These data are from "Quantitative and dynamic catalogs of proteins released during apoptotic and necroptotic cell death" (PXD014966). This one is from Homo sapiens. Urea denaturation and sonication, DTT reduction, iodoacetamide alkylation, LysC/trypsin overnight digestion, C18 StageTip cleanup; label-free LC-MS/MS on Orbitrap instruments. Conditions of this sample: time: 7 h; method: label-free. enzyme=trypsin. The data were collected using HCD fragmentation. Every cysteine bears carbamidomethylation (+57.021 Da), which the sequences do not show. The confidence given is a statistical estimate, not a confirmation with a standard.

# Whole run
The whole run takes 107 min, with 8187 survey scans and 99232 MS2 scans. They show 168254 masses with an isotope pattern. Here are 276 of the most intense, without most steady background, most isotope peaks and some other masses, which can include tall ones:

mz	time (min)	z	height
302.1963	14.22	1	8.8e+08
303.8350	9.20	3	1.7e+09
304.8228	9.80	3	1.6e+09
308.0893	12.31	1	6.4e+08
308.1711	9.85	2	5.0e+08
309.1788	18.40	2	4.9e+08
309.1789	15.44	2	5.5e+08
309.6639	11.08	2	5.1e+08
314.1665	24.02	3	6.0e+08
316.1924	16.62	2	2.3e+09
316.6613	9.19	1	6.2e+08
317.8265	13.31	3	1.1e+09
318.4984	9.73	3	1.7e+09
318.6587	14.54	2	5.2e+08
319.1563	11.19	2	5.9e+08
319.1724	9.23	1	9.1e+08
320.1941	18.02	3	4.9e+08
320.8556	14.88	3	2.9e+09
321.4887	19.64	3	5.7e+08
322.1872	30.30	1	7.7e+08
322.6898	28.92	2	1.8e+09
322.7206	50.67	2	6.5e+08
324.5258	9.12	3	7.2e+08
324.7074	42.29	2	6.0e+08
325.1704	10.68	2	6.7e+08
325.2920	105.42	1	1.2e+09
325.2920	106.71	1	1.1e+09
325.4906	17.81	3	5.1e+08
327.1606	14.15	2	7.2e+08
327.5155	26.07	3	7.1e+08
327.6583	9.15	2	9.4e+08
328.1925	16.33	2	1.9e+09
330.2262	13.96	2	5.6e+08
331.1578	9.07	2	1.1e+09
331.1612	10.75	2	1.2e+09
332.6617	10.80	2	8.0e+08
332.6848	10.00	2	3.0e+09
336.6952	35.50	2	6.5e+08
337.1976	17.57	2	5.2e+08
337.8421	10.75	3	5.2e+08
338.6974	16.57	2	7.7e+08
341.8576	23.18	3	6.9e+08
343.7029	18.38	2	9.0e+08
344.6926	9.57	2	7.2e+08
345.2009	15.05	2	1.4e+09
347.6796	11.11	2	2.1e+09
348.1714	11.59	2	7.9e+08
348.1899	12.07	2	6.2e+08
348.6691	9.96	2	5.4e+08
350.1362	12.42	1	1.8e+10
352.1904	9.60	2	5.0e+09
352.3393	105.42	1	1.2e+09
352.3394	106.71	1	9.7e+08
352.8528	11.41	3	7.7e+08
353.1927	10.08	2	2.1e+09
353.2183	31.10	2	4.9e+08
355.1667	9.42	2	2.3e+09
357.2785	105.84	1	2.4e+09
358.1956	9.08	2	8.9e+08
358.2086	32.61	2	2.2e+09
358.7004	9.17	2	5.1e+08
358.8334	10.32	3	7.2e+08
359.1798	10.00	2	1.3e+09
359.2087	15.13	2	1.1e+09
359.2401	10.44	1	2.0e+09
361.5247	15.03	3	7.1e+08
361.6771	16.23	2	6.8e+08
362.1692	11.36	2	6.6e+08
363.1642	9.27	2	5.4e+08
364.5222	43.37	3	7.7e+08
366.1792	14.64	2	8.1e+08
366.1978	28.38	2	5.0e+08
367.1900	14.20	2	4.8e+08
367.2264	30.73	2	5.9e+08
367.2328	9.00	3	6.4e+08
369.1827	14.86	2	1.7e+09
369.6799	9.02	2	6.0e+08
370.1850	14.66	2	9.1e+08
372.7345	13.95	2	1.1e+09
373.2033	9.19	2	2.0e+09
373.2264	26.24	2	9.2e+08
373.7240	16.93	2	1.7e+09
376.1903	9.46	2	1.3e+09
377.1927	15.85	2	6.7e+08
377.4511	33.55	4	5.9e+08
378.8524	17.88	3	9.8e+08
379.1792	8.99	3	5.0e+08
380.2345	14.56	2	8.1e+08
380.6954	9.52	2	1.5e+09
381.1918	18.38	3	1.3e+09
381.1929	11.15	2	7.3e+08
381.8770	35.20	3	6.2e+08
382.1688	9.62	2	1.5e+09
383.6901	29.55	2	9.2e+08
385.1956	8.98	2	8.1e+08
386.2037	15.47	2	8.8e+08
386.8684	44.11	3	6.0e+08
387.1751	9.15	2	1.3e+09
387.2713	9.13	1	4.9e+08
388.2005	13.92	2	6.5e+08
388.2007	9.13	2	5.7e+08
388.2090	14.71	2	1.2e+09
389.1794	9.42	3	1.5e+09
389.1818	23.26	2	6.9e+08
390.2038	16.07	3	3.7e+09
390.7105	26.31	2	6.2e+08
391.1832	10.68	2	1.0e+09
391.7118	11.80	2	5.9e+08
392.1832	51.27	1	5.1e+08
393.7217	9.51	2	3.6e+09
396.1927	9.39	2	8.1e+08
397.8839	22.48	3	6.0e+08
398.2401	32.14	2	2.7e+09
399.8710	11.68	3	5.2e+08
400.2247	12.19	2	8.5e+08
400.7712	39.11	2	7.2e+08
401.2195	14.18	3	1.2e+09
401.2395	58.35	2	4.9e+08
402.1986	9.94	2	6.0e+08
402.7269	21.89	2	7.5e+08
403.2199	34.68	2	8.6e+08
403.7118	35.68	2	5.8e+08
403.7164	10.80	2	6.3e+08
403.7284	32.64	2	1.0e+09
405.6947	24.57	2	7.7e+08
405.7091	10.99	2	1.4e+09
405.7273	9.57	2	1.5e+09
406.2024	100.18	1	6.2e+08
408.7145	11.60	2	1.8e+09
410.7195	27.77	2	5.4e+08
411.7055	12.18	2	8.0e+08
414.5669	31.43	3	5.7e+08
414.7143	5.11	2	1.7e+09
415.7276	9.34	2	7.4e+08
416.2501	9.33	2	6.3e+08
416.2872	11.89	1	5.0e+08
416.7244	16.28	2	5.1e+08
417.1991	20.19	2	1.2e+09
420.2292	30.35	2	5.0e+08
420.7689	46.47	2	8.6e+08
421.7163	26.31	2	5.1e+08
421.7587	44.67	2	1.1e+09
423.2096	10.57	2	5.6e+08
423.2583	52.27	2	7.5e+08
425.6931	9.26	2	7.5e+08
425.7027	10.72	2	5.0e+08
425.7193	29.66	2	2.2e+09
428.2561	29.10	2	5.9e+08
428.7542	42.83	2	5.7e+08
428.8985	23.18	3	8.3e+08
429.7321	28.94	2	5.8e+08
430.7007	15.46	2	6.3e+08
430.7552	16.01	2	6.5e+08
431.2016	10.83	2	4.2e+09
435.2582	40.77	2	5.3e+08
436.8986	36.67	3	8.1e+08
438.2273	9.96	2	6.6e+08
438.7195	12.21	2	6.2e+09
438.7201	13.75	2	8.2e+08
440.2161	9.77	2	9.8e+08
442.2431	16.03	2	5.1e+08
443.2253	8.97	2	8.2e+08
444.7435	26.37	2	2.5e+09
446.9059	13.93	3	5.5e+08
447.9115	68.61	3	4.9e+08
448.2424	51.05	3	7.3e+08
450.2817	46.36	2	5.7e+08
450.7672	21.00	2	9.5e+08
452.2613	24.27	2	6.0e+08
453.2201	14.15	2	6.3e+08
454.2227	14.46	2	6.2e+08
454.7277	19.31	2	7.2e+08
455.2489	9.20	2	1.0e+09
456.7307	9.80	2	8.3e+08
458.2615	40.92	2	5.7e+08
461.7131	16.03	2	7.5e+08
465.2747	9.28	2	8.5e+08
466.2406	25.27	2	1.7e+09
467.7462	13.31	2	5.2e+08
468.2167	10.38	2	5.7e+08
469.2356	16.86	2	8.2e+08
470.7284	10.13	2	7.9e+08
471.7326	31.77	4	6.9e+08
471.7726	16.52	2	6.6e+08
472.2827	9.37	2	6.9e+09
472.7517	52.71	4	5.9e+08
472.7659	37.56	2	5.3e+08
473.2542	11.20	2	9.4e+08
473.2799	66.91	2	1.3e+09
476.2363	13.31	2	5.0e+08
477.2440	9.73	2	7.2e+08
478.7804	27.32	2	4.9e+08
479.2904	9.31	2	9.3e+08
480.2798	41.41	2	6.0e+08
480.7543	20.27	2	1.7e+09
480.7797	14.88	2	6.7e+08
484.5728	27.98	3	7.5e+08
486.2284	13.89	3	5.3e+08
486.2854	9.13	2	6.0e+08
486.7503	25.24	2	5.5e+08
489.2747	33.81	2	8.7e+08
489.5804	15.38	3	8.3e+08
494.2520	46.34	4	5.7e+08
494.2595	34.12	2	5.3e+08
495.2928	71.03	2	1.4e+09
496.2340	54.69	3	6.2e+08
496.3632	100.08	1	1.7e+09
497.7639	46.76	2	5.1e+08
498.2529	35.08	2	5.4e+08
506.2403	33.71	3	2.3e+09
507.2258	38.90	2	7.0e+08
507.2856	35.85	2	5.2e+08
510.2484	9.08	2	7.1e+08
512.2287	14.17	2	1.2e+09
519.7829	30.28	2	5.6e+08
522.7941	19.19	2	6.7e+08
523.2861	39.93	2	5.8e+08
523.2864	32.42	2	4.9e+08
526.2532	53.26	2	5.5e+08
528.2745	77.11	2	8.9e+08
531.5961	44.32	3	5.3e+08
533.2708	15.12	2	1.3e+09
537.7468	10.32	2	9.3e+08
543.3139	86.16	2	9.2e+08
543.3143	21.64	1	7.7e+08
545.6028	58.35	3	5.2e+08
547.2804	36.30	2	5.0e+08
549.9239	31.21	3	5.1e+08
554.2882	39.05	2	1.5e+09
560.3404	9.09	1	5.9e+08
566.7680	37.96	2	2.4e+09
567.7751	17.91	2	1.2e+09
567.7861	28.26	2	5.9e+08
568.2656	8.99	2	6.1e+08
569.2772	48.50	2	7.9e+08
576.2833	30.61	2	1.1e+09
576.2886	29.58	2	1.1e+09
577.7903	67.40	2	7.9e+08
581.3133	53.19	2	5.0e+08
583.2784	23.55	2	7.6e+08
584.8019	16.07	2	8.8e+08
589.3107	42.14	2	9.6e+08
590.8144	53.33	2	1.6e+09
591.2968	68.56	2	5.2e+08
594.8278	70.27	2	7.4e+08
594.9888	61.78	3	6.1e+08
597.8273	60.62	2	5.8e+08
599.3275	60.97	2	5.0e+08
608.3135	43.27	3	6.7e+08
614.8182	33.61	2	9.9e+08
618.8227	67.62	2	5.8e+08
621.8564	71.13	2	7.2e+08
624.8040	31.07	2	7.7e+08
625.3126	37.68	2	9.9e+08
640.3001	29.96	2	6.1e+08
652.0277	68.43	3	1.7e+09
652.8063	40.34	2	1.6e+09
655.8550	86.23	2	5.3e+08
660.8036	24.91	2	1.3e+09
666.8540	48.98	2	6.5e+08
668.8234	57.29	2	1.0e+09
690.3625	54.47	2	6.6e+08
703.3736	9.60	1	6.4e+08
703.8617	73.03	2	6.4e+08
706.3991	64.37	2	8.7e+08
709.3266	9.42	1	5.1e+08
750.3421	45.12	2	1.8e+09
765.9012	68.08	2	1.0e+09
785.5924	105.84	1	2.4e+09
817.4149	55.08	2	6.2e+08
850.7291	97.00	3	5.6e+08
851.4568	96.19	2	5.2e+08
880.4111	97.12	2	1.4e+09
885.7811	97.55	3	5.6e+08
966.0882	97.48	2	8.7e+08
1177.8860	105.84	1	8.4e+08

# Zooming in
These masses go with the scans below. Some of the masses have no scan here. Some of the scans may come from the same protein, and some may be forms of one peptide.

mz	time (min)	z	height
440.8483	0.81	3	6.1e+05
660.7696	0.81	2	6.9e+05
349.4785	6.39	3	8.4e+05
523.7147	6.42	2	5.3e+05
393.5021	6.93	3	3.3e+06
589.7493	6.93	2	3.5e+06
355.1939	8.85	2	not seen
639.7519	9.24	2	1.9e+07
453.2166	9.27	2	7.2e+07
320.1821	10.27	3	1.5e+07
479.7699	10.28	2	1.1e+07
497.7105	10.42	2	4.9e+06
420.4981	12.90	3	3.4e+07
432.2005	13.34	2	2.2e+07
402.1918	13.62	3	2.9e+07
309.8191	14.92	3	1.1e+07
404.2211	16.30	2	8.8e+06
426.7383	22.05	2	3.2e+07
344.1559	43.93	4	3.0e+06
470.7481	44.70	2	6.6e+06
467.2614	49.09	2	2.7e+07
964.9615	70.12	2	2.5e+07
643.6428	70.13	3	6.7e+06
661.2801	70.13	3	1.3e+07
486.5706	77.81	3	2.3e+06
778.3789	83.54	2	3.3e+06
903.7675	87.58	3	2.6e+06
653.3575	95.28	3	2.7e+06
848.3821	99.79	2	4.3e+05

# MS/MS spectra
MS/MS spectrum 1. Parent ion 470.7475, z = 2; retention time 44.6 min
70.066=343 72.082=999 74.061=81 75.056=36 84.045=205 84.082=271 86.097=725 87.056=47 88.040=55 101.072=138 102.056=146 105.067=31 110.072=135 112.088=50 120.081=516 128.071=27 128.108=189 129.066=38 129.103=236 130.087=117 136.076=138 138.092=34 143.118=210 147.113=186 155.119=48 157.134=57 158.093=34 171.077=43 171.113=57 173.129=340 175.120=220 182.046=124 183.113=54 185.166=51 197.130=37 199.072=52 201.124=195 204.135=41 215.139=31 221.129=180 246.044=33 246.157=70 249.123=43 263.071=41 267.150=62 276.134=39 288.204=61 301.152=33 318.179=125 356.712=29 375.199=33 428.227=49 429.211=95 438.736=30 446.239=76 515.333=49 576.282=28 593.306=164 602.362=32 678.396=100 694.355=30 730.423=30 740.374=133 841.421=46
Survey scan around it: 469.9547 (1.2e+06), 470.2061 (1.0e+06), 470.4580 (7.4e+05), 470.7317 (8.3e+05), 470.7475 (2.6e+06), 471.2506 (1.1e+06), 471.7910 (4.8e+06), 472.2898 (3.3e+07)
Best match: VTFFQNGK, probability 0.99
Source protein: Low affinity immunoglobulin gamma Fc region receptor II-a (FCGR2A, P12318) (or a close relative)
Assigned peaks: 147.11: y1, 204.14: y2, 318.18: y3, 446.24: y4, 593.31: y5, 740.37: y6, 841.42: y7, 201.12: b2, 129.10: y1-H2O, 130.09: y1-NH3, 301.15: y3-NH3, 428.23: y4-H2O, 429.21: y4-NH3, 576.28: y5-NH3, 183.11: b2-H2O, 173.13: a2, 72.08: imm. V, 74.06: imm. T, 84.05: imm. Q-NH3, 84.08: imm. K-NH3, 87.06: imm. N, 101.07: imm. Q, 120.08: imm. F

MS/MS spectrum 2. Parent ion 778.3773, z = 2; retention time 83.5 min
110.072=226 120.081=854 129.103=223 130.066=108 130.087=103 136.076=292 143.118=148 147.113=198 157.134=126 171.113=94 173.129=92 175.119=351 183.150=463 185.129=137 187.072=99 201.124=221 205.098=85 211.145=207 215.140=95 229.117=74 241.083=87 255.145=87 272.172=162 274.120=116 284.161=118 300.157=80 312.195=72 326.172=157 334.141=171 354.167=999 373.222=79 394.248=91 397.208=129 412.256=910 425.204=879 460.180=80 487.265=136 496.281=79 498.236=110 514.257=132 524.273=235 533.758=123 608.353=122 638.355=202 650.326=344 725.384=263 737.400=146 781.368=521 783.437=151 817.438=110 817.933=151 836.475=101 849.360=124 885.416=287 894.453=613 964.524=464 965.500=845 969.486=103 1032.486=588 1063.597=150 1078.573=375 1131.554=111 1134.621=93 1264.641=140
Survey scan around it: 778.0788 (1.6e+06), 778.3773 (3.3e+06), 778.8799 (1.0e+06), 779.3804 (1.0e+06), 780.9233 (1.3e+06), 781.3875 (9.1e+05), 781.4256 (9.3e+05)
Best match: GSFGELALMYNTPR, probability 0.85
Assigned peaks: 175.12: y1, 272.17: y2, 373.22: y3, 487.27: y4, 650.33: y5, 781.37: y6, 894.45: y7, 965.50: y8, 1078.57: y9, 1264.64: y11, 255.15: y2-NH3, 274.12: b3-H2O, 460.18: b5-H2O, 300.16: internal GEL, 334.14: internal FGE, 120.08: imm. F, 136.08: imm. Y

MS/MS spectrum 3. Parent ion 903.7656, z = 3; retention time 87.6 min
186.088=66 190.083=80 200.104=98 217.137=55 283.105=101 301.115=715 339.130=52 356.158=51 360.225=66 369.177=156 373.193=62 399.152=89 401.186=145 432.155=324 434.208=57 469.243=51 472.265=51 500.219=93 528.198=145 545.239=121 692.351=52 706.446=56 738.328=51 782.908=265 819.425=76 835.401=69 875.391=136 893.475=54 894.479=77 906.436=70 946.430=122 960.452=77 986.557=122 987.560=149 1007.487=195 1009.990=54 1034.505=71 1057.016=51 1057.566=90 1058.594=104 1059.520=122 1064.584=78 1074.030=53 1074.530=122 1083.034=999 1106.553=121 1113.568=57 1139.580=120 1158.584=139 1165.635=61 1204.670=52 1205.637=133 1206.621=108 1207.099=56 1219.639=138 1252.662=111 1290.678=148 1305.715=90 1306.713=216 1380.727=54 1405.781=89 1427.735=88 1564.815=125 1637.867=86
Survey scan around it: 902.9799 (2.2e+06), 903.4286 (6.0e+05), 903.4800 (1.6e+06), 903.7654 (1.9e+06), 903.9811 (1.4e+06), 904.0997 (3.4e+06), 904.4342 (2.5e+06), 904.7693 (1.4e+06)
Best match: DGQMLPGEDEPLHALVTANTMENVK, probability 0.99
Source protein: Splicing factor 1 (SF1, Q15637)
Assigned peaks: 360.23: y3, 835.40: y7, 906.44: y8, 1007.49: y9, 1106.55: y10, 1219.64: y11, 1290.68: y12, 1427.74: y13, 1637.87: y15, 1034.51: y19++, 1083.03: y20++, 1139.58: y21++, 301.12: b3, 432.16: b4, 545.24: b5, 1074.03: y20-H2O++, 1074.53: y20-NH3++, 283.11: b3-H2O, 186.09: internal GQ, 373.19: internal QML, 399.15: internal PGED, 528.20: internal PGEDE

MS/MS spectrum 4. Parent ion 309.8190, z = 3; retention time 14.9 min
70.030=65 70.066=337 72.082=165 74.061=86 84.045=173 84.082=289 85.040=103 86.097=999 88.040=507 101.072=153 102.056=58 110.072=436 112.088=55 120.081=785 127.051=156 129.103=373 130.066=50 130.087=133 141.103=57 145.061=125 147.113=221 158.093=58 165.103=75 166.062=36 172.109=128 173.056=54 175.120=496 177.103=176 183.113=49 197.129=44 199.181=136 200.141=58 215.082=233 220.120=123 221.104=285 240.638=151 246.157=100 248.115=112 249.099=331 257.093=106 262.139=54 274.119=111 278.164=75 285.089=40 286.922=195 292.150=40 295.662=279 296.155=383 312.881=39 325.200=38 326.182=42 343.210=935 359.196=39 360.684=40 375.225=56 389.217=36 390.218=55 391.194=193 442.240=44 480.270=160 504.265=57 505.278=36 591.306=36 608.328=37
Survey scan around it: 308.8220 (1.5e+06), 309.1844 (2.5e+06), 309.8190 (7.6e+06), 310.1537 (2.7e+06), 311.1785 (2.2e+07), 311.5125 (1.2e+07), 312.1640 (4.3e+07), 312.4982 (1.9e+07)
Best match: DGFQHPAR, probability 0.99
Source protein: Cell division cycle and apoptosis regulator protein 1 (CCAR1, Q8IX12)
Assigned peaks: 175.12: y1, 246.16: y2, 343.21: y3, 172.11: y3++, 480.27: y4, 240.64: y4++, 608.33: y5, 173.06: b2, 158.09: y1-NH3, 325.20: y3-H2O, 326.18: y3-NH3, 591.31: y5-NH3, 296.16: y5-NH3++, 88.04: a1, 145.06: a2, 70.07: imm. P, 84.05: imm. Q-NH3, 101.07: imm. Q, 110.07: imm. H, 112.09: imm. R-NH3, 120.08: imm. F

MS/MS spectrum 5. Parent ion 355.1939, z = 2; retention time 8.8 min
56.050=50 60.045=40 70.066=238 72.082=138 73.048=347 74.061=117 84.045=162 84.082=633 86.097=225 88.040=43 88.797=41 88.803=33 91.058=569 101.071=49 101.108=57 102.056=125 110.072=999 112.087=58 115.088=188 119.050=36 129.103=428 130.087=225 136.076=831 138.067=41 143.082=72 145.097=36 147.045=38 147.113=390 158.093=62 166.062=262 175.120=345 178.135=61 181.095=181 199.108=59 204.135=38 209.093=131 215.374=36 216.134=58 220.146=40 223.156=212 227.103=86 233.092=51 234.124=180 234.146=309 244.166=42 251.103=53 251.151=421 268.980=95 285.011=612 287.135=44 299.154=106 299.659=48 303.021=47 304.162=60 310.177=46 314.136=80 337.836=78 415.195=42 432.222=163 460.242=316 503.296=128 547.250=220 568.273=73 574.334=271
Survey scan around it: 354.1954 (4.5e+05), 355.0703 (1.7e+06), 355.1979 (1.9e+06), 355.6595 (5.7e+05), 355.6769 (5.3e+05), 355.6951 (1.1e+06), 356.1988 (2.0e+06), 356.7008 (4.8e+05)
Best match: no reliable match

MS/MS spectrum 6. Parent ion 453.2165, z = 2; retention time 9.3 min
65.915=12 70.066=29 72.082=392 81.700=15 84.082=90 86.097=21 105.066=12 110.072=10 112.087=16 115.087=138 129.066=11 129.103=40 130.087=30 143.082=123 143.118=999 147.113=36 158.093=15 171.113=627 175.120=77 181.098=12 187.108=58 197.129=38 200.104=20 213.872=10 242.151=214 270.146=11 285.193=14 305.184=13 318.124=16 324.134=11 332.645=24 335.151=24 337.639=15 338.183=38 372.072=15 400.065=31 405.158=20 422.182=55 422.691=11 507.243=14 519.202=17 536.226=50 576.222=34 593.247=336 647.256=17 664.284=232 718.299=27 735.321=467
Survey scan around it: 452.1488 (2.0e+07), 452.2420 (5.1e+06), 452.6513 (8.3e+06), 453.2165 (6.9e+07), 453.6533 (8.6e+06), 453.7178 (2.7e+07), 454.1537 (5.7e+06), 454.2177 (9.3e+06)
Best match: AVAAGNSCR, probability 0.99
Source protein: Talin-1 (TLN1, Q9Y490) (or a close relative)
Assigned peaks: 175.12: y1, 335.15: y2, 422.18: y3, 536.23: y4, 593.25: y5, 664.28: y6, 332.65: y6++, 735.32: y7, 171.11: b2, 242.15: b3, 158.09: y1-NH3, 318.12: y2-NH3, 405.16: y3-NH3, 519.20: y4-NH3, 576.22: y5-NH3, 647.26: y6-NH3, 324.13: y6-NH3++, 718.30: y7-NH3, 143.12: a2, 115.09: internal AA-CO, 129.07: internal AG, 143.08: internal AA, 200.10: internal AAG, 72.08: imm. V, 112.09: imm. R-NH3

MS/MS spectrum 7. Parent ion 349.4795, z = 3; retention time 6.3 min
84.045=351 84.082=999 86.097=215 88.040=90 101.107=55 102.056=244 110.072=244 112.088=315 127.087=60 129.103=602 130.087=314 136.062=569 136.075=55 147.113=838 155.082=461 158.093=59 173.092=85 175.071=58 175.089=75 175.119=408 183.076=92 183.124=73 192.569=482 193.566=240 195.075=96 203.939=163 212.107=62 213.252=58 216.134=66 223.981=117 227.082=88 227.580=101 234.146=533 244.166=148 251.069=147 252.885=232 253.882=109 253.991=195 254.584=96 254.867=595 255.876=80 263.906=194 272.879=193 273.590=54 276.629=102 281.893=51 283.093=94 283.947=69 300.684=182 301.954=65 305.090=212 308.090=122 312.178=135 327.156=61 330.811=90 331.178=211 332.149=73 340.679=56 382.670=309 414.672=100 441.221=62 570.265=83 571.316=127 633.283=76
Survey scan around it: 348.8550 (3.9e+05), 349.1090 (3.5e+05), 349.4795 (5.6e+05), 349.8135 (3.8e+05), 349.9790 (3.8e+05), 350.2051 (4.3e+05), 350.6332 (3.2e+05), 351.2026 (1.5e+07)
Best match: EAEM(ox)EEHR, probability 0.90
Source protein: Eukaryotic translation initiation factor 4 gamma 1 (EIF4G1, Q04637)
Assigned peaks: 175.12: y1, 312.18: y2, 441.22: y3, 570.27: y4, 158.09: y1-NH3, 212.11: y3-H2O++, 276.63: y4-H2O++, 414.67: y6-H2O++, 183.08: b2-H2O, 102.06: a1, 173.09: a2, 84.05: imm. E-H2O, 110.07: imm. H, 112.09: imm. R-NH3

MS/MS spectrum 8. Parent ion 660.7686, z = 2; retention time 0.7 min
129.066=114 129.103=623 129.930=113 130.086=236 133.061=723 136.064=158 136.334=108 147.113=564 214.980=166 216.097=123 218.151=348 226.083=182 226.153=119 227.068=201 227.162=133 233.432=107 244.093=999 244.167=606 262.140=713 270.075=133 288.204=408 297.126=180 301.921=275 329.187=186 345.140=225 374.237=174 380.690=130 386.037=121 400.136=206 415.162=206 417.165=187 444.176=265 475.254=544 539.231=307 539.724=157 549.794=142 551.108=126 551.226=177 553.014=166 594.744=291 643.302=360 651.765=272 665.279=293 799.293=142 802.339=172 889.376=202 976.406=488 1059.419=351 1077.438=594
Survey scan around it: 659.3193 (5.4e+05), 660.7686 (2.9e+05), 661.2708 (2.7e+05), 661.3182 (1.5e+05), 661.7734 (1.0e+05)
Best match: DQTSSHNSSDDK, probability 0.99
Source protein: Cytokine-like nuclear factor N-PAC (GLYR1, Q49A26)
Assigned peaks: 147.11: y1, 262.14: y2, 551.23: y5, 665.28: y6, 802.34: y7, 889.38: y8, 976.41: y9, 1077.44: y10, 539.23: y10++, 244.09: b2, 345.14: b3, 129.10: y1-H2O, 130.09: y1-NH3, 1059.42: y10-H2O, 594.74: y11-NH3++, 226.08: b2-H2O, 227.07: b2-NH3, 216.10: a2, 651.77: parent-H2O++

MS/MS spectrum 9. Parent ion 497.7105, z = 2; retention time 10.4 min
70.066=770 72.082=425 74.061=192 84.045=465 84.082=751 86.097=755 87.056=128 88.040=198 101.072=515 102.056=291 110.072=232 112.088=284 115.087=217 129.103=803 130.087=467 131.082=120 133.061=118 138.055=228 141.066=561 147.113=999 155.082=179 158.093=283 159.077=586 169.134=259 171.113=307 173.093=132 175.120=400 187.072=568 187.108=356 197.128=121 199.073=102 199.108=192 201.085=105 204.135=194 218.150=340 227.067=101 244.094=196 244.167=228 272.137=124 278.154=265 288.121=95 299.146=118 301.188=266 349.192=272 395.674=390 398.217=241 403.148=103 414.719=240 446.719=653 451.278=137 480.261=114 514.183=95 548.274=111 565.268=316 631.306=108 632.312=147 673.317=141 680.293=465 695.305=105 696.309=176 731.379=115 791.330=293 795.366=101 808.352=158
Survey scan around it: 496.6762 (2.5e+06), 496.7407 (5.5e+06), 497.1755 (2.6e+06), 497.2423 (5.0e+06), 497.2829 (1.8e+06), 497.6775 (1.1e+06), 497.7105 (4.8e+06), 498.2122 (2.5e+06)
Best match: ADQDSEAMK, probability 0.99
Source protein: Talin-1 (TLN1, Q9Y490)
Assigned peaks: 147.11: y1, 278.15: y2, 349.19: y3, 565.27: y5, 680.29: y6, 808.35: y7, 187.07: b2, 129.10: y1-H2O, 130.09: y1-NH3, 791.33: y7-NH3, 395.67: y7-H2O++, 159.08: a2, 288.12: internal SEA, 403.15: internal DSEA, 84.05: imm. E-H2O, 84.08: imm. K-NH3, 88.04: imm. D, 101.07: imm. Q, 102.06: imm. E

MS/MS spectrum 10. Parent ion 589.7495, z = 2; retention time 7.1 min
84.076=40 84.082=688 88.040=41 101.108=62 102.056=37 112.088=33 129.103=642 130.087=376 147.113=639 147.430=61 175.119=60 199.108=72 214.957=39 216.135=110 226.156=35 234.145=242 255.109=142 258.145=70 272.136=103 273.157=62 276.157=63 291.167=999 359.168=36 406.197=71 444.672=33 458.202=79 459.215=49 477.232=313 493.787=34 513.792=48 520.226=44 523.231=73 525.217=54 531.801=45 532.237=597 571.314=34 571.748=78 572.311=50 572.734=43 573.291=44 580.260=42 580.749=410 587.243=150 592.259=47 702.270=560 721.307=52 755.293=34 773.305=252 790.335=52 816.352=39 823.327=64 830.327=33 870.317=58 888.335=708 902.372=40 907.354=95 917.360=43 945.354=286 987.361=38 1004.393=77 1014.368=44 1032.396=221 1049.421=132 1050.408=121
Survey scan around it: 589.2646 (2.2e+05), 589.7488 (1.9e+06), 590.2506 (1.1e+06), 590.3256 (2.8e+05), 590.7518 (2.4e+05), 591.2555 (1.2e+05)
Best match: DRGEEDADGSK, probability 0.99
Source protein: Eukaryotic translation initiation factor 4 gamma 1 (EIF4G1, Q04637)
Assigned peaks: 147.11: y1, 234.15: y2, 291.17: y3, 406.20: y4, 477.23: y5, 592.26: y6, 721.31: y7, 532.24: y10++, 272.14: b2, 458.20: b4, 587.24: b5, 702.27: b6, 773.31: b7, 888.34: b8, 444.67: b8++, 945.35: b9, 1032.40: b10, 129.10: y1-H2O, 130.09: y1-NH3, 216.14: y2-H2O, 273.16: y3-H2O, 523.23: y10-H2O++, 255.11: b2-NH3, 755.29: b7-H2O, 870.32: b8-H2O, 88.04: a1, 917.36: a9, 1004.39: a10, 580.75: parent-H2O++, 84.08: imm. K-NH3, 101.11: imm. K, 102.06: imm. E, 112.09: imm. R-NH3

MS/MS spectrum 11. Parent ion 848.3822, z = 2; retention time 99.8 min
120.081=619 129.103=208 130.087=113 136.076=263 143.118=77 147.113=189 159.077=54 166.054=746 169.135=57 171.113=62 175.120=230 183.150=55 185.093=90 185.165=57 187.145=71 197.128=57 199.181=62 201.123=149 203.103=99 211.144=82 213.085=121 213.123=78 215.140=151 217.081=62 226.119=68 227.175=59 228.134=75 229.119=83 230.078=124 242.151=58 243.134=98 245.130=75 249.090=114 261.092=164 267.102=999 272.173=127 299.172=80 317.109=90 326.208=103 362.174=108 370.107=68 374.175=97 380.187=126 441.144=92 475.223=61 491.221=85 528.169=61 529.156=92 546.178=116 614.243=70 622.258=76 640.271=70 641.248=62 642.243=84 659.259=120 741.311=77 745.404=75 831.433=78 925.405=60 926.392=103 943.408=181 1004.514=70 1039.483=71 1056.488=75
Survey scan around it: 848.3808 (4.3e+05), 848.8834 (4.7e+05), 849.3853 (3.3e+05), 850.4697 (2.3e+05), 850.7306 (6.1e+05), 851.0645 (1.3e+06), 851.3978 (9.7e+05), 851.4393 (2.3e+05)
Best match: NN(deam)SNDIVNAIMELTM(ox), probability 0.80 or N(deam)NSNDIVNAIMELTM(ox), probability 0.20
Same sequence; the site is what is uncertain.
Source protein: Nascent polypeptide-associated complex subunit alpha (NACA, Q13765)
Assigned peaks for the leading candidate: 166.05: y1, 267.10: y2, 380.19: y3, 640.27: y5, 230.08: b2, 317.11: b3, 546.18: b5, 659.26: b6, 943.41: b9, 1056.49: b10, 203.10: y2-CH4SO, 249.09: y2-H2O, 362.17: y3-H2O, 491.22: y4-H2O, 622.26: y5-H2O, 528.17: b5-H2O, 529.16: b5-NH3, 641.25: b6-H2O, 642.24: b6-NH3, 741.31: b7-NH3, 925.41: b9-H2O, 926.39: b9-NH3, 1039.48: b10-NH3, 187.15: internal LT-CO, 197.13: internal LT-H2O, 201.12: internal DI-CO, 215.14: internal LT, 229.12: internal DI, 243.13: internal EL, 245.13: internal IM, 261.09: internal ME, 299.17: internal NAI, 374.18: internal IME, 475.22: internal MELT

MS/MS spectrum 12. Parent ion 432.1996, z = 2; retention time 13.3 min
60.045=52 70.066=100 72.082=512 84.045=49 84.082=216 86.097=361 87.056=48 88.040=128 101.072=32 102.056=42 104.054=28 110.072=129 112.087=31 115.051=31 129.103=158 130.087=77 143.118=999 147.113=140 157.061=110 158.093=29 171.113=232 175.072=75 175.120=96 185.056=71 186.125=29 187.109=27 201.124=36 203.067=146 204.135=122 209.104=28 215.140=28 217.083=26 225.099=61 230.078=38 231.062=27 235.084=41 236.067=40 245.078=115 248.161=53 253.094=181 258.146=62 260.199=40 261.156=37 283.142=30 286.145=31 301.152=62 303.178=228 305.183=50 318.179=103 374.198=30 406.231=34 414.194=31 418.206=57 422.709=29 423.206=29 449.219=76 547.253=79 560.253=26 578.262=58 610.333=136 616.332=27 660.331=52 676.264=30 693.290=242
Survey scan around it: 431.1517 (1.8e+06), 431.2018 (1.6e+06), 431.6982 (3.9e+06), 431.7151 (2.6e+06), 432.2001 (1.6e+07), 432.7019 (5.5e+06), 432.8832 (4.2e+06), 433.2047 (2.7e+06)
Best match: AVDEMNGK, probability 0.99
Source protein: Polyadenylate-binding protein 1 (PABPC1, P11940) (or a close relative)
Assigned peaks: 147.11: y1, 204.14: y2, 318.18: y3, 449.22: y4, 578.26: y5, 693.29: y6, 171.11: b2, 129.10: y1-H2O, 130.09: y1-NH3, 186.13: y2-H2O, 187.11: y2-NH3, 301.15: y3-NH3, 560.25: y5-H2O, 676.26: y6-NH3, 143.12: a2, 258.15: a3, 217.08: internal DE-CO, 245.08: internal DE, 72.08: imm. V, 84.05: imm. E-H2O, 84.08: imm. K-NH3, 87.06: imm. N, 88.04: imm. D, 102.06: imm. E, 104.05: imm. M

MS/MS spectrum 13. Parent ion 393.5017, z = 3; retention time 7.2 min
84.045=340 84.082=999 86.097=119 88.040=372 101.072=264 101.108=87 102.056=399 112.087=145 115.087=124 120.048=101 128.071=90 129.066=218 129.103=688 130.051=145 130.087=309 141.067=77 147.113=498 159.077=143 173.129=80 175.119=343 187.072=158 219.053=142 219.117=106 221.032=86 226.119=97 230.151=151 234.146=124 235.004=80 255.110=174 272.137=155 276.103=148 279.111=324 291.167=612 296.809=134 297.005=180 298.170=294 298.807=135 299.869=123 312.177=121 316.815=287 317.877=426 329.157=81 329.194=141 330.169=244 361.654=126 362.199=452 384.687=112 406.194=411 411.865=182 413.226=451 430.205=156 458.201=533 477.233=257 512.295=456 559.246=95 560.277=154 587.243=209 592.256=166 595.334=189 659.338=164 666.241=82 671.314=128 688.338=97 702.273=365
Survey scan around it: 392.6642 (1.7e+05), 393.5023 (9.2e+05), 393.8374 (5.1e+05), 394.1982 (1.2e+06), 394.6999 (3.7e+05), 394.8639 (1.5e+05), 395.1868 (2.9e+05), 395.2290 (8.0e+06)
Same neutral mass as scan 10, in a different charge state and at about the same time. Shared peaks include scan 10's b5, b6, y1, y2, y3, y4, y5 and y6.
Best match: DRGEEDADGSK, probability 0.99
Source protein: Eukaryotic translation initiation factor 4 gamma 1 (EIF4G1, Q04637)
Assigned peaks: 147.11: y1, 234.15: y2, 291.17: y3, 406.19: y4, 477.23: y5, 592.26: y6, 272.14: b2, 329.16: b3, 458.20: b4, 587.24: b5, 702.27: b6, 129.10: y1-H2O, 130.09: y1-NH3, 255.11: b2-NH3, 88.04: a1, 430.21: a4, 559.25: a5, 84.05: imm. E-H2O, 84.08: imm. K-NH3, 101.11: imm. K, 102.06: imm. E, 112.09: imm. R-NH3

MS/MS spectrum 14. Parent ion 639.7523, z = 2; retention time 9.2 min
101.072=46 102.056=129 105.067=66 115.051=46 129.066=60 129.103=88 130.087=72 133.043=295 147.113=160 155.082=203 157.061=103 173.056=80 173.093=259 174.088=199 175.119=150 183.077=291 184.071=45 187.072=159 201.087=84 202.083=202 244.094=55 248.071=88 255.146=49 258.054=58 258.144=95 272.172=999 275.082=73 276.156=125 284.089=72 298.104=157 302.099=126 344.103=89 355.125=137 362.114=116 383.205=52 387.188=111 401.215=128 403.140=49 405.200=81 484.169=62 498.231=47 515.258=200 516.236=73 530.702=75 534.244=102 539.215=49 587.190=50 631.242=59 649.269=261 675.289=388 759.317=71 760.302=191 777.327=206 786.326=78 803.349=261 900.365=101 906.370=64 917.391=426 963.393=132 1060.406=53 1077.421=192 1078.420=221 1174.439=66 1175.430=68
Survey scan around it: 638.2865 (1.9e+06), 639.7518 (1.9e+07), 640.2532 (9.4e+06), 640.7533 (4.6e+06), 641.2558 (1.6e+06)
Best match: EADGEQDEEEK, probability 0.99
Source protein: Cell division cycle and apoptosis regulator protein 1 (CCAR1, Q8IX12)
Assigned peaks: 147.11: y1, 276.16: y2, 405.20: y3, 534.24: y4, 649.27: y5, 777.33: y6, 906.37: y7, 963.39: y8, 1078.42: y9, 201.09: b2, 129.10: y1-H2O, 130.09: y1-NH3, 258.14: y2-H2O, 387.19: y3-H2O, 516.24: y4-H2O, 759.32: y6-H2O, 760.30: y6-NH3, 1060.41: y9-H2O, 530.70: y9-H2O++, 183.08: b2-H2O, 298.10: b3-H2O, 355.13: b4-H2O, 484.17: b5-H2O, 102.06: a1, 173.09: a2, 631.24: parent-NH3++, 244.09: internal ADG, 284.09: internal DGE-H2O, 302.10: internal DGE, 101.07: imm. Q

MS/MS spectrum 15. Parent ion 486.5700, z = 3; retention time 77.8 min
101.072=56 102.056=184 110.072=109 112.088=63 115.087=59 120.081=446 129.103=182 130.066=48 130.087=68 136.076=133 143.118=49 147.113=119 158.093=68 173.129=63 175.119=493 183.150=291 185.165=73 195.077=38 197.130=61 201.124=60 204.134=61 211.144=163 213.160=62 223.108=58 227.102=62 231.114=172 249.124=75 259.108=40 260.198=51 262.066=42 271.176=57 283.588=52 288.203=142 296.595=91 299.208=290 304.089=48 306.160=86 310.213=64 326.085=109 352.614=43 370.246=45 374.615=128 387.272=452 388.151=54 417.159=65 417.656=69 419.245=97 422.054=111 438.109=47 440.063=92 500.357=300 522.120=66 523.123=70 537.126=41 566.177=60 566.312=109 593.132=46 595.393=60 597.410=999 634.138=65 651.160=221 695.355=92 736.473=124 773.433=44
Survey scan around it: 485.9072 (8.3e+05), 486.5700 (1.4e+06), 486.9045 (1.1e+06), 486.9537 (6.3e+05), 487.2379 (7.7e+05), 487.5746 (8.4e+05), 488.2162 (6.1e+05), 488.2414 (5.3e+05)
Best match: NPEQEPIPIVLR plus an iron(III) ion in place of three protons (+52.911 Da), site not determined, probability 0.90
Source protein: Rho GTPase-activating protein 1 (ARHGAP1, Q07960)
Assigned peaks: 175.12: y1, 288.20: y2, 387.27: y3, 500.36: y4, 597.41: y5, 299.21: y5++, 522.12: b4, 651.16: b5, 158.09: y1-NH3, 271.18: y2-NH3, 370.25: y3-NH3, 195.08: b2-NH3, 634.14: b5-NH3, 183.15: internal PI-CO, 185.17: internal IV-CO, 211.14: internal PI, 213.16: internal IV, 227.10: internal EP, 310.21: internal PIV, 422.05: internal E(fe)QE-H2O, 440.06: internal E(fe)QE, 101.07: imm. Q, 102.06: imm. E, 112.09: imm. R-NH3

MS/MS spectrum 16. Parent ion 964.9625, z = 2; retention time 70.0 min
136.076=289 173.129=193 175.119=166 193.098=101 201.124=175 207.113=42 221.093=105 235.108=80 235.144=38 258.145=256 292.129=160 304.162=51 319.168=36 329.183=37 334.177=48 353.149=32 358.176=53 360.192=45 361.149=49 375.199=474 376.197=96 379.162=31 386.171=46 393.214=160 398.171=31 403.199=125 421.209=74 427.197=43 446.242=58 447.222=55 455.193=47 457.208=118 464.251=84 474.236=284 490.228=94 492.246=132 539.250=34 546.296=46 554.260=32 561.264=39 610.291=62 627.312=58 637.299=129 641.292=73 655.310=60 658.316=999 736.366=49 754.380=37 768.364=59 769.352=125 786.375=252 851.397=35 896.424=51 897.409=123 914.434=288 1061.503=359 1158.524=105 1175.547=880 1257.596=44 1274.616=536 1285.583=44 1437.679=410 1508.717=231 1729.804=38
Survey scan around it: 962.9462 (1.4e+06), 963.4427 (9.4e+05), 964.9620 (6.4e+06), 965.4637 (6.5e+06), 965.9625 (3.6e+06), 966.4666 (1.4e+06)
Best match: SLGYAYVNFQQPADAER, probability 0.99
Source protein: Polyadenylate-binding protein 1 (PABPC1, P11940) (or a close relative)
Assigned peaks: 175.12: y1, 304.16: y2, 375.20: y3, 490.23: y4, 561.26: y5, 658.32: y6, 786.38: y7, 914.43: y8, 1061.50: y9, 1175.55: y10, 1274.62: y11, 1437.68: y12, 1508.72: y13, 201.12: b2, 258.15: b3, 421.21: b4, 492.25: b5, 655.31: b6, 754.38: b7, 358.18: y3-NH3, 641.29: y6-NH3, 768.36: y7-H2O, 769.35: y7-NH3, 896.42: y8-H2O, 897.41: y8-NH3, 1158.52: y10-NH3, 1257.60: y11-NH3, 403.20: b4-H2O, 474.24: b5-H2O, 637.30: b6-H2O, 736.37: b7-H2O, 851.40: b8-NH3, 173.13: a2, 393.21: a4, 464.25: a5, 627.31: a6, 193.10: internal GY-CO, 207.11: internal YA-CO, 221.09: internal GY, 235.11: internal YA, 292.13: internal GYA, 334.18: internal LGY, 398.17: internal YAY, 455.19: internal GYAY, 136.08: imm. Y

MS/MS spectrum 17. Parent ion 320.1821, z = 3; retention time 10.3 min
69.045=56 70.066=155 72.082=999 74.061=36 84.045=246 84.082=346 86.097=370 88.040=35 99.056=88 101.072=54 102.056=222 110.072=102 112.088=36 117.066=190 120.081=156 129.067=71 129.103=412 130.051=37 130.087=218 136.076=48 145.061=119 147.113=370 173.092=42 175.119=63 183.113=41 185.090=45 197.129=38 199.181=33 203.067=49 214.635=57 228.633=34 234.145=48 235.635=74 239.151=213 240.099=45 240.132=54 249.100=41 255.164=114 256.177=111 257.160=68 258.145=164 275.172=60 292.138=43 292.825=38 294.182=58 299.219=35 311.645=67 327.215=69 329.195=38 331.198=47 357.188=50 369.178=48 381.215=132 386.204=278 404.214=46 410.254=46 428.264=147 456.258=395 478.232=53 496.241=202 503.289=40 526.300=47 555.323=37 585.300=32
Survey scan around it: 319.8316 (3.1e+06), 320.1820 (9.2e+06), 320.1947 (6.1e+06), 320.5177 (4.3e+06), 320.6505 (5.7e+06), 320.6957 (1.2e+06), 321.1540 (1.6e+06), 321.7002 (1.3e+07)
Best match: VRAEVEQK, probability 0.99
Source protein: Cell division cycle and apoptosis regulator protein 1 (CCAR1, Q8IX12)
Assigned peaks: 147.11: y1, 74.06: y1++, 275.17: y2, 404.21: y3, 503.29: y4, 256.18: b2, 327.22: b3, 456.26: b4, 228.63: b4++, 555.32: b5, 129.10: y1-H2O, 130.09: y1-NH3, 257.16: y2-H2O, 258.15: y2-NH3, 386.20: y3-H2O, 239.15: b2-NH3, 299.22: a3, 428.26: a4, 357.19: internal RAE, 72.08: imm. V, 84.05: imm. E-H2O, 84.08: imm. K-NH3, 101.07: imm. Q, 102.06: imm. E, 112.09: imm. R-NH3

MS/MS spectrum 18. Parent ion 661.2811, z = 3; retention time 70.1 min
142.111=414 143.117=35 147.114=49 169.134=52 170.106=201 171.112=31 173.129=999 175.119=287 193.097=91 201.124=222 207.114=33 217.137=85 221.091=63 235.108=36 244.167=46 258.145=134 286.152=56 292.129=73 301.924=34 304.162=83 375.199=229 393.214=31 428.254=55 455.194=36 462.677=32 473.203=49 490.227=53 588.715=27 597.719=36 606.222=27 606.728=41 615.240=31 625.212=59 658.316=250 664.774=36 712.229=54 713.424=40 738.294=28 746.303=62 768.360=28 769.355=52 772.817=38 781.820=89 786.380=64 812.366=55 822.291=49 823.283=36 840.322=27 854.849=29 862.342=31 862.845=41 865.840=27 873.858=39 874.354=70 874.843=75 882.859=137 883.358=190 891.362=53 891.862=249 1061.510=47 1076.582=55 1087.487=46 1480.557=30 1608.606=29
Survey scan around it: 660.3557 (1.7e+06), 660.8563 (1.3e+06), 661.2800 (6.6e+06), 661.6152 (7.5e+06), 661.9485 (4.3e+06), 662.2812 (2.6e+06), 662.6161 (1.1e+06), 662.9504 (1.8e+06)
Best match: unknown

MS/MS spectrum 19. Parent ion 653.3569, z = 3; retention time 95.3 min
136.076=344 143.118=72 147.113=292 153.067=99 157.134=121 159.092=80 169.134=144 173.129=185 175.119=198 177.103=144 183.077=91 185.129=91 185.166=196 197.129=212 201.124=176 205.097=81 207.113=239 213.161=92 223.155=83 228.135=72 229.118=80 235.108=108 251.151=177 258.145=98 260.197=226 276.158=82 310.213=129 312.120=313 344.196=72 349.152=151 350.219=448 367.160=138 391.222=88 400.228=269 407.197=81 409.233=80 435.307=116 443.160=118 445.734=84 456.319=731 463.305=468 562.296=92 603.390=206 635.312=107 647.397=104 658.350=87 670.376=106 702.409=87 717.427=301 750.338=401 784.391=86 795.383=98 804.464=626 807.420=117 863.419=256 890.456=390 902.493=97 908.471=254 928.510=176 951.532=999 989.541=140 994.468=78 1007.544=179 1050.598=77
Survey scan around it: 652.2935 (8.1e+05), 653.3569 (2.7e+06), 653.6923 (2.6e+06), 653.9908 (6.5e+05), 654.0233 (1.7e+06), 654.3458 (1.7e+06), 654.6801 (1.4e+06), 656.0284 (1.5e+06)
Best match: LVHLPSCTVFSNFPVIK, probability 0.99
Source protein: U3 small nucleolar RNA-associated protein 18 homolog (UTP18, Q9Y5J1)
Assigned peaks: 147.11: y1, 260.20: y2, 456.32: y4, 603.39: y5, 717.43: y6, 804.46: y7, 951.53: y8, 1050.60: y9, 213.16: b2, 350.22: b3, 463.31: b4, 647.40: b6, 807.42: b7, 908.47: b8, 1007.54: b9, 890.46: b8-H2O, 445.73: b8-H2O++, 185.17: a2, 435.31: a4, 169.13: internal PV-CO, 173.13: internal TV-CO, 197.13: internal PV, 201.12: internal TV, 207.11: internal FS-CO, 223.16: internal HL-CO, 235.11: internal FS, 251.15: internal HL, 310.21: internal PVI, 344.20: internal FPV, 349.15: internal FSN

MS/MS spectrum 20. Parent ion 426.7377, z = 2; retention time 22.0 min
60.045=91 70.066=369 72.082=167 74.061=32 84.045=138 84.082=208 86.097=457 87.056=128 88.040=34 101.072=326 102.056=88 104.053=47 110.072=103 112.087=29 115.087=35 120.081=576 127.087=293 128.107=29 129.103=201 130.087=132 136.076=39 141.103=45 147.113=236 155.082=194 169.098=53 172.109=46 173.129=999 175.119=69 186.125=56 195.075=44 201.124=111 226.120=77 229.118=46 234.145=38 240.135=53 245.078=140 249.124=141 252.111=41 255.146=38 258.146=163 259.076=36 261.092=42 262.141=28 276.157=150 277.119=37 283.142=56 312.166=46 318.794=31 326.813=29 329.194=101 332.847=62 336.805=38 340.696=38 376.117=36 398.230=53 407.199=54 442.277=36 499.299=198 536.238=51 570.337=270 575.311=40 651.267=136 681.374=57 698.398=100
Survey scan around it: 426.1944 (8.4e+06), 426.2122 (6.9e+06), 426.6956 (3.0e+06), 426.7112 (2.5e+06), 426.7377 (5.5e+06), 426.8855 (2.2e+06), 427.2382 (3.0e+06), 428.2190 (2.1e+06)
Best match: GPQAGLGPR, probability 0.99
Source protein: a variant or close relative of Eukaryotic translation initiation factor 4 gamma 1 (EIF4G1, Q04637)
Assigned peaks: 175.12: y1, 329.19: y3, 442.28: y4, 499.30: y5, 570.34: y6, 698.40: y7, 398.23: y8++, 155.08: b2, 283.14: b3, 312.17: y3-NH3, 681.37: y7-NH3, 127.09: a2, 255.15: a3, 70.07: imm. P, 84.05: imm. Q-NH3, 86.10: imm. L/I, 101.07: imm. Q, 112.09: imm. R-NH3

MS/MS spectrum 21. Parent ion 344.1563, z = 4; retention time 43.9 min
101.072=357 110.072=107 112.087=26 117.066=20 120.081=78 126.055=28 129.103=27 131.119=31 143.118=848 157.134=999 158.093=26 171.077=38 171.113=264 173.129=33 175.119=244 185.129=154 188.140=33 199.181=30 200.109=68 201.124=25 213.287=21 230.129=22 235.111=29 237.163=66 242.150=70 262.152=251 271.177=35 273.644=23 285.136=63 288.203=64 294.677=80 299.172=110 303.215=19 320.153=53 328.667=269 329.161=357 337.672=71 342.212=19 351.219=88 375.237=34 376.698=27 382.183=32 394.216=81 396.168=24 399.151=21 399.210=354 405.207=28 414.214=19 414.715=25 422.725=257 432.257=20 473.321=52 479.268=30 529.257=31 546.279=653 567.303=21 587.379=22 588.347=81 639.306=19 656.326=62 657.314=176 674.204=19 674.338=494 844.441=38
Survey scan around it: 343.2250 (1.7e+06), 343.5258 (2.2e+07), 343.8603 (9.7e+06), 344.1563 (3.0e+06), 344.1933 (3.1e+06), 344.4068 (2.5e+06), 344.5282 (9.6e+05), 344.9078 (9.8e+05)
Best match: not identified
Several fragments fit a peptide of similar m/z: ALGLQFHSR [z=3] - 175.12: y1, 185.13: b2, 242.15: b3, 262.15: y2, 399.21: y3, 546.28: y4, 674.34: y5, 844.44: y7

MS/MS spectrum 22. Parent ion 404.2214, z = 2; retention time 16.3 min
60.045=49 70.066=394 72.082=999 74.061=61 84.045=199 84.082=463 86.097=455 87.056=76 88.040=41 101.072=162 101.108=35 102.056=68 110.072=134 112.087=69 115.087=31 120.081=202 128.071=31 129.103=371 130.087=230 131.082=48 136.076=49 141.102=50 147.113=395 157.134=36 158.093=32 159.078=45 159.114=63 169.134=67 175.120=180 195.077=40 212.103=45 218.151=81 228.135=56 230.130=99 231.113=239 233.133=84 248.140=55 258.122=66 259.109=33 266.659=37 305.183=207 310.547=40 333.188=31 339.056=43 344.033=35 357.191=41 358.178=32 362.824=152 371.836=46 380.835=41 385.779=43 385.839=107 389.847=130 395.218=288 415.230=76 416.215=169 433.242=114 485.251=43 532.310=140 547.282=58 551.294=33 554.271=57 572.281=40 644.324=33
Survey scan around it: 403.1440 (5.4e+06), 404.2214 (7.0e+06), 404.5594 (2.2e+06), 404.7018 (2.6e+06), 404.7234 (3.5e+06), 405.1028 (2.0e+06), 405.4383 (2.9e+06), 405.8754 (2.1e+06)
Best match: QFVQSAK, probability 0.99
Source protein: Talin-1 (TLN1, Q9Y490)
Assigned peaks: 147.11: y1, 218.15: y2, 305.18: y3, 433.24: y4, 532.31: y5, 266.66: y5++, 129.10: y1-H2O, 130.09: y1-NH3, 415.23: y4-H2O, 416.22: y4-NH3, 258.12: b2-H2O, 259.11: b2-NH3, 357.19: b3-H2O, 358.18: b3-NH3, 485.25: b4-H2O, 572.28: b5-H2O, 101.07: a1, 248.14: a2, 395.22: parent-H2O++, 131.08: internal SA-CO, 159.08: internal SA, 228.14: internal VQ, 60.05: imm. S, 72.08: imm. V, 84.05: imm. Q-NH3, 84.08: imm. K-NH3, 101.11: imm. K, 120.08: imm. F

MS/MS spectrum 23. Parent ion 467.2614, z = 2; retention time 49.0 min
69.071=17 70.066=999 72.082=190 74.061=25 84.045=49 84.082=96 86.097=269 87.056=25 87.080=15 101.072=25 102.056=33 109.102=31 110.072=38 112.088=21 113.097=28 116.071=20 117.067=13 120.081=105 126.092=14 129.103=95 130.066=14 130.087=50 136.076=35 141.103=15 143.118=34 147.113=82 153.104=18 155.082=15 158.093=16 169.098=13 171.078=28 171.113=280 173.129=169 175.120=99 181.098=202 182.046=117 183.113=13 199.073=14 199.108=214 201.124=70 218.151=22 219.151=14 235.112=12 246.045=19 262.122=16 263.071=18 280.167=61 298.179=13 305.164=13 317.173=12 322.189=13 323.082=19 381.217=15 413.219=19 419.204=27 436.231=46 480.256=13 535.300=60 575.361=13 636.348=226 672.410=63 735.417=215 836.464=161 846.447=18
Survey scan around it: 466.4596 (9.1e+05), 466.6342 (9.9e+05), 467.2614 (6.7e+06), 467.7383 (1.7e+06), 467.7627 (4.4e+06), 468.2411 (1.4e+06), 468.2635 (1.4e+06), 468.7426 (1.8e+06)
Best match: PTVTVNFR, probability 0.99
Source protein: Eukaryotic translation initiation factor 4 gamma 1 (EIF4G1, Q04637)
Assigned peaks: 175.12: y1, 322.19: y2, 436.23: y3, 535.30: y4, 636.35: y5, 735.42: y6, 836.46: y7, 199.11: b2, 298.18: b3, 158.09: y1-NH3, 305.16: y2-NH3, 419.20: y3-NH3, 181.10: b2-H2O, 280.17: b3-H2O, 381.22: b4-H2O, 171.11: a2, 173.13: internal TV-CO, 183.11: internal TV-H2O, 201.12: internal TV, 262.12: internal NF, 70.07: imm. P, 72.08: imm. V, 74.06: imm. T, 87.06: imm. N, 112.09: imm. R-NH3, 120.08: imm. F

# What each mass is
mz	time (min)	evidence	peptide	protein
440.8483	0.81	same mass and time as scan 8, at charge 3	DQTSSHNSSDDK	GLYR1
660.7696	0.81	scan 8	DQTSSHNSSDDK	GLYR1
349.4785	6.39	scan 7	EAEM(ox)EEHR	EIF4G1
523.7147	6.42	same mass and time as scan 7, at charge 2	EAEM(ox)EEHR	EIF4G1
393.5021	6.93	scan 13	DRGEEDADGSK	EIF4G1
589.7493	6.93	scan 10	DRGEEDADGSK	EIF4G1
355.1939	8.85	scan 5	unassigned	-
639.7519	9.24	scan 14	EADGEQDEEEK	CCAR1
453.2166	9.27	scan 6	AVAAGNSCR	TLN1 (or a close relative)
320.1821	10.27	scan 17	VRAEVEQK	CCAR1
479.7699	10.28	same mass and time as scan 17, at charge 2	VRAEVEQK	CCAR1
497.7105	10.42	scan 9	ADQDSEAMK	TLN1
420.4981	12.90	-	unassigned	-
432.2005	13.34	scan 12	AVDEMNGK	PABPC1 (or a close relative)
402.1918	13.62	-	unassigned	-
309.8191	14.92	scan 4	DGFQHPAR	CCAR1
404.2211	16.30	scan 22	QFVQSAK	TLN1
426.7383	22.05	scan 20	GPQAGLGPR	a variant or close relative of EIF4G1
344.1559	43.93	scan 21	unassigned	-
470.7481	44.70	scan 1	VTFFQNGK	FCGR2A (or a close relative)
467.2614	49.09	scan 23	PTVTVNFR	EIF4G1
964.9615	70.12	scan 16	SLGYAYVNFQQPADAER	PABPC1 (or a close relative)
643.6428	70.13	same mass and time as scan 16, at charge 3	SLGYAYVNFQQPADAER	PABPC1 (or a close relative)
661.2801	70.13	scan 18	unassigned	-
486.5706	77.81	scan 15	NPEQEPIPIVLR with an iron(III) ion in place of three protons (+52.911 Da) (unlocalised)	ARHGAP1
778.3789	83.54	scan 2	GSFGELALMYNTPR	-
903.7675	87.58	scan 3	DGQMLPGEDEPLHALVTANTMENVK	SF1
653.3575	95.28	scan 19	LVHLPSCTVFSNFPVIK	UTP18
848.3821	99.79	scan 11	NN(deam)SNDIVNAIMELTM(ox) (site uncertain)	NACA

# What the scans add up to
- Scans 4, 14 and 17: 3 peptides of Cell division cycle and apoptosis regulator protein 1 (CCAR1, Q8IX12). These scans cover residues 476-483, 607-617 and 1047-1054 of its 1150 residues.
- Scans 6, 9 and 22: 3 peptides of Talin-1 (TLN1, Q9Y490). These scans cover residues 1524-1530, 2189-2197 and 2446-2454 of its 2541 residues. 1 of the peptides could also come from a close relative.
- Scans 7, 10, 13, 20 and 23: 4 peptides of Eukaryotic translation initiation factor 4 gamma 1 (EIF4G1, Q04637) or of its close relatives.
- Scans 12 and 16: 2 peptides of Polyadenylate-binding protein 1 (PABPC1, P11940). These scans cover residues 51-67 and 247-254 of its 636 residues. Each could also come from a close relative.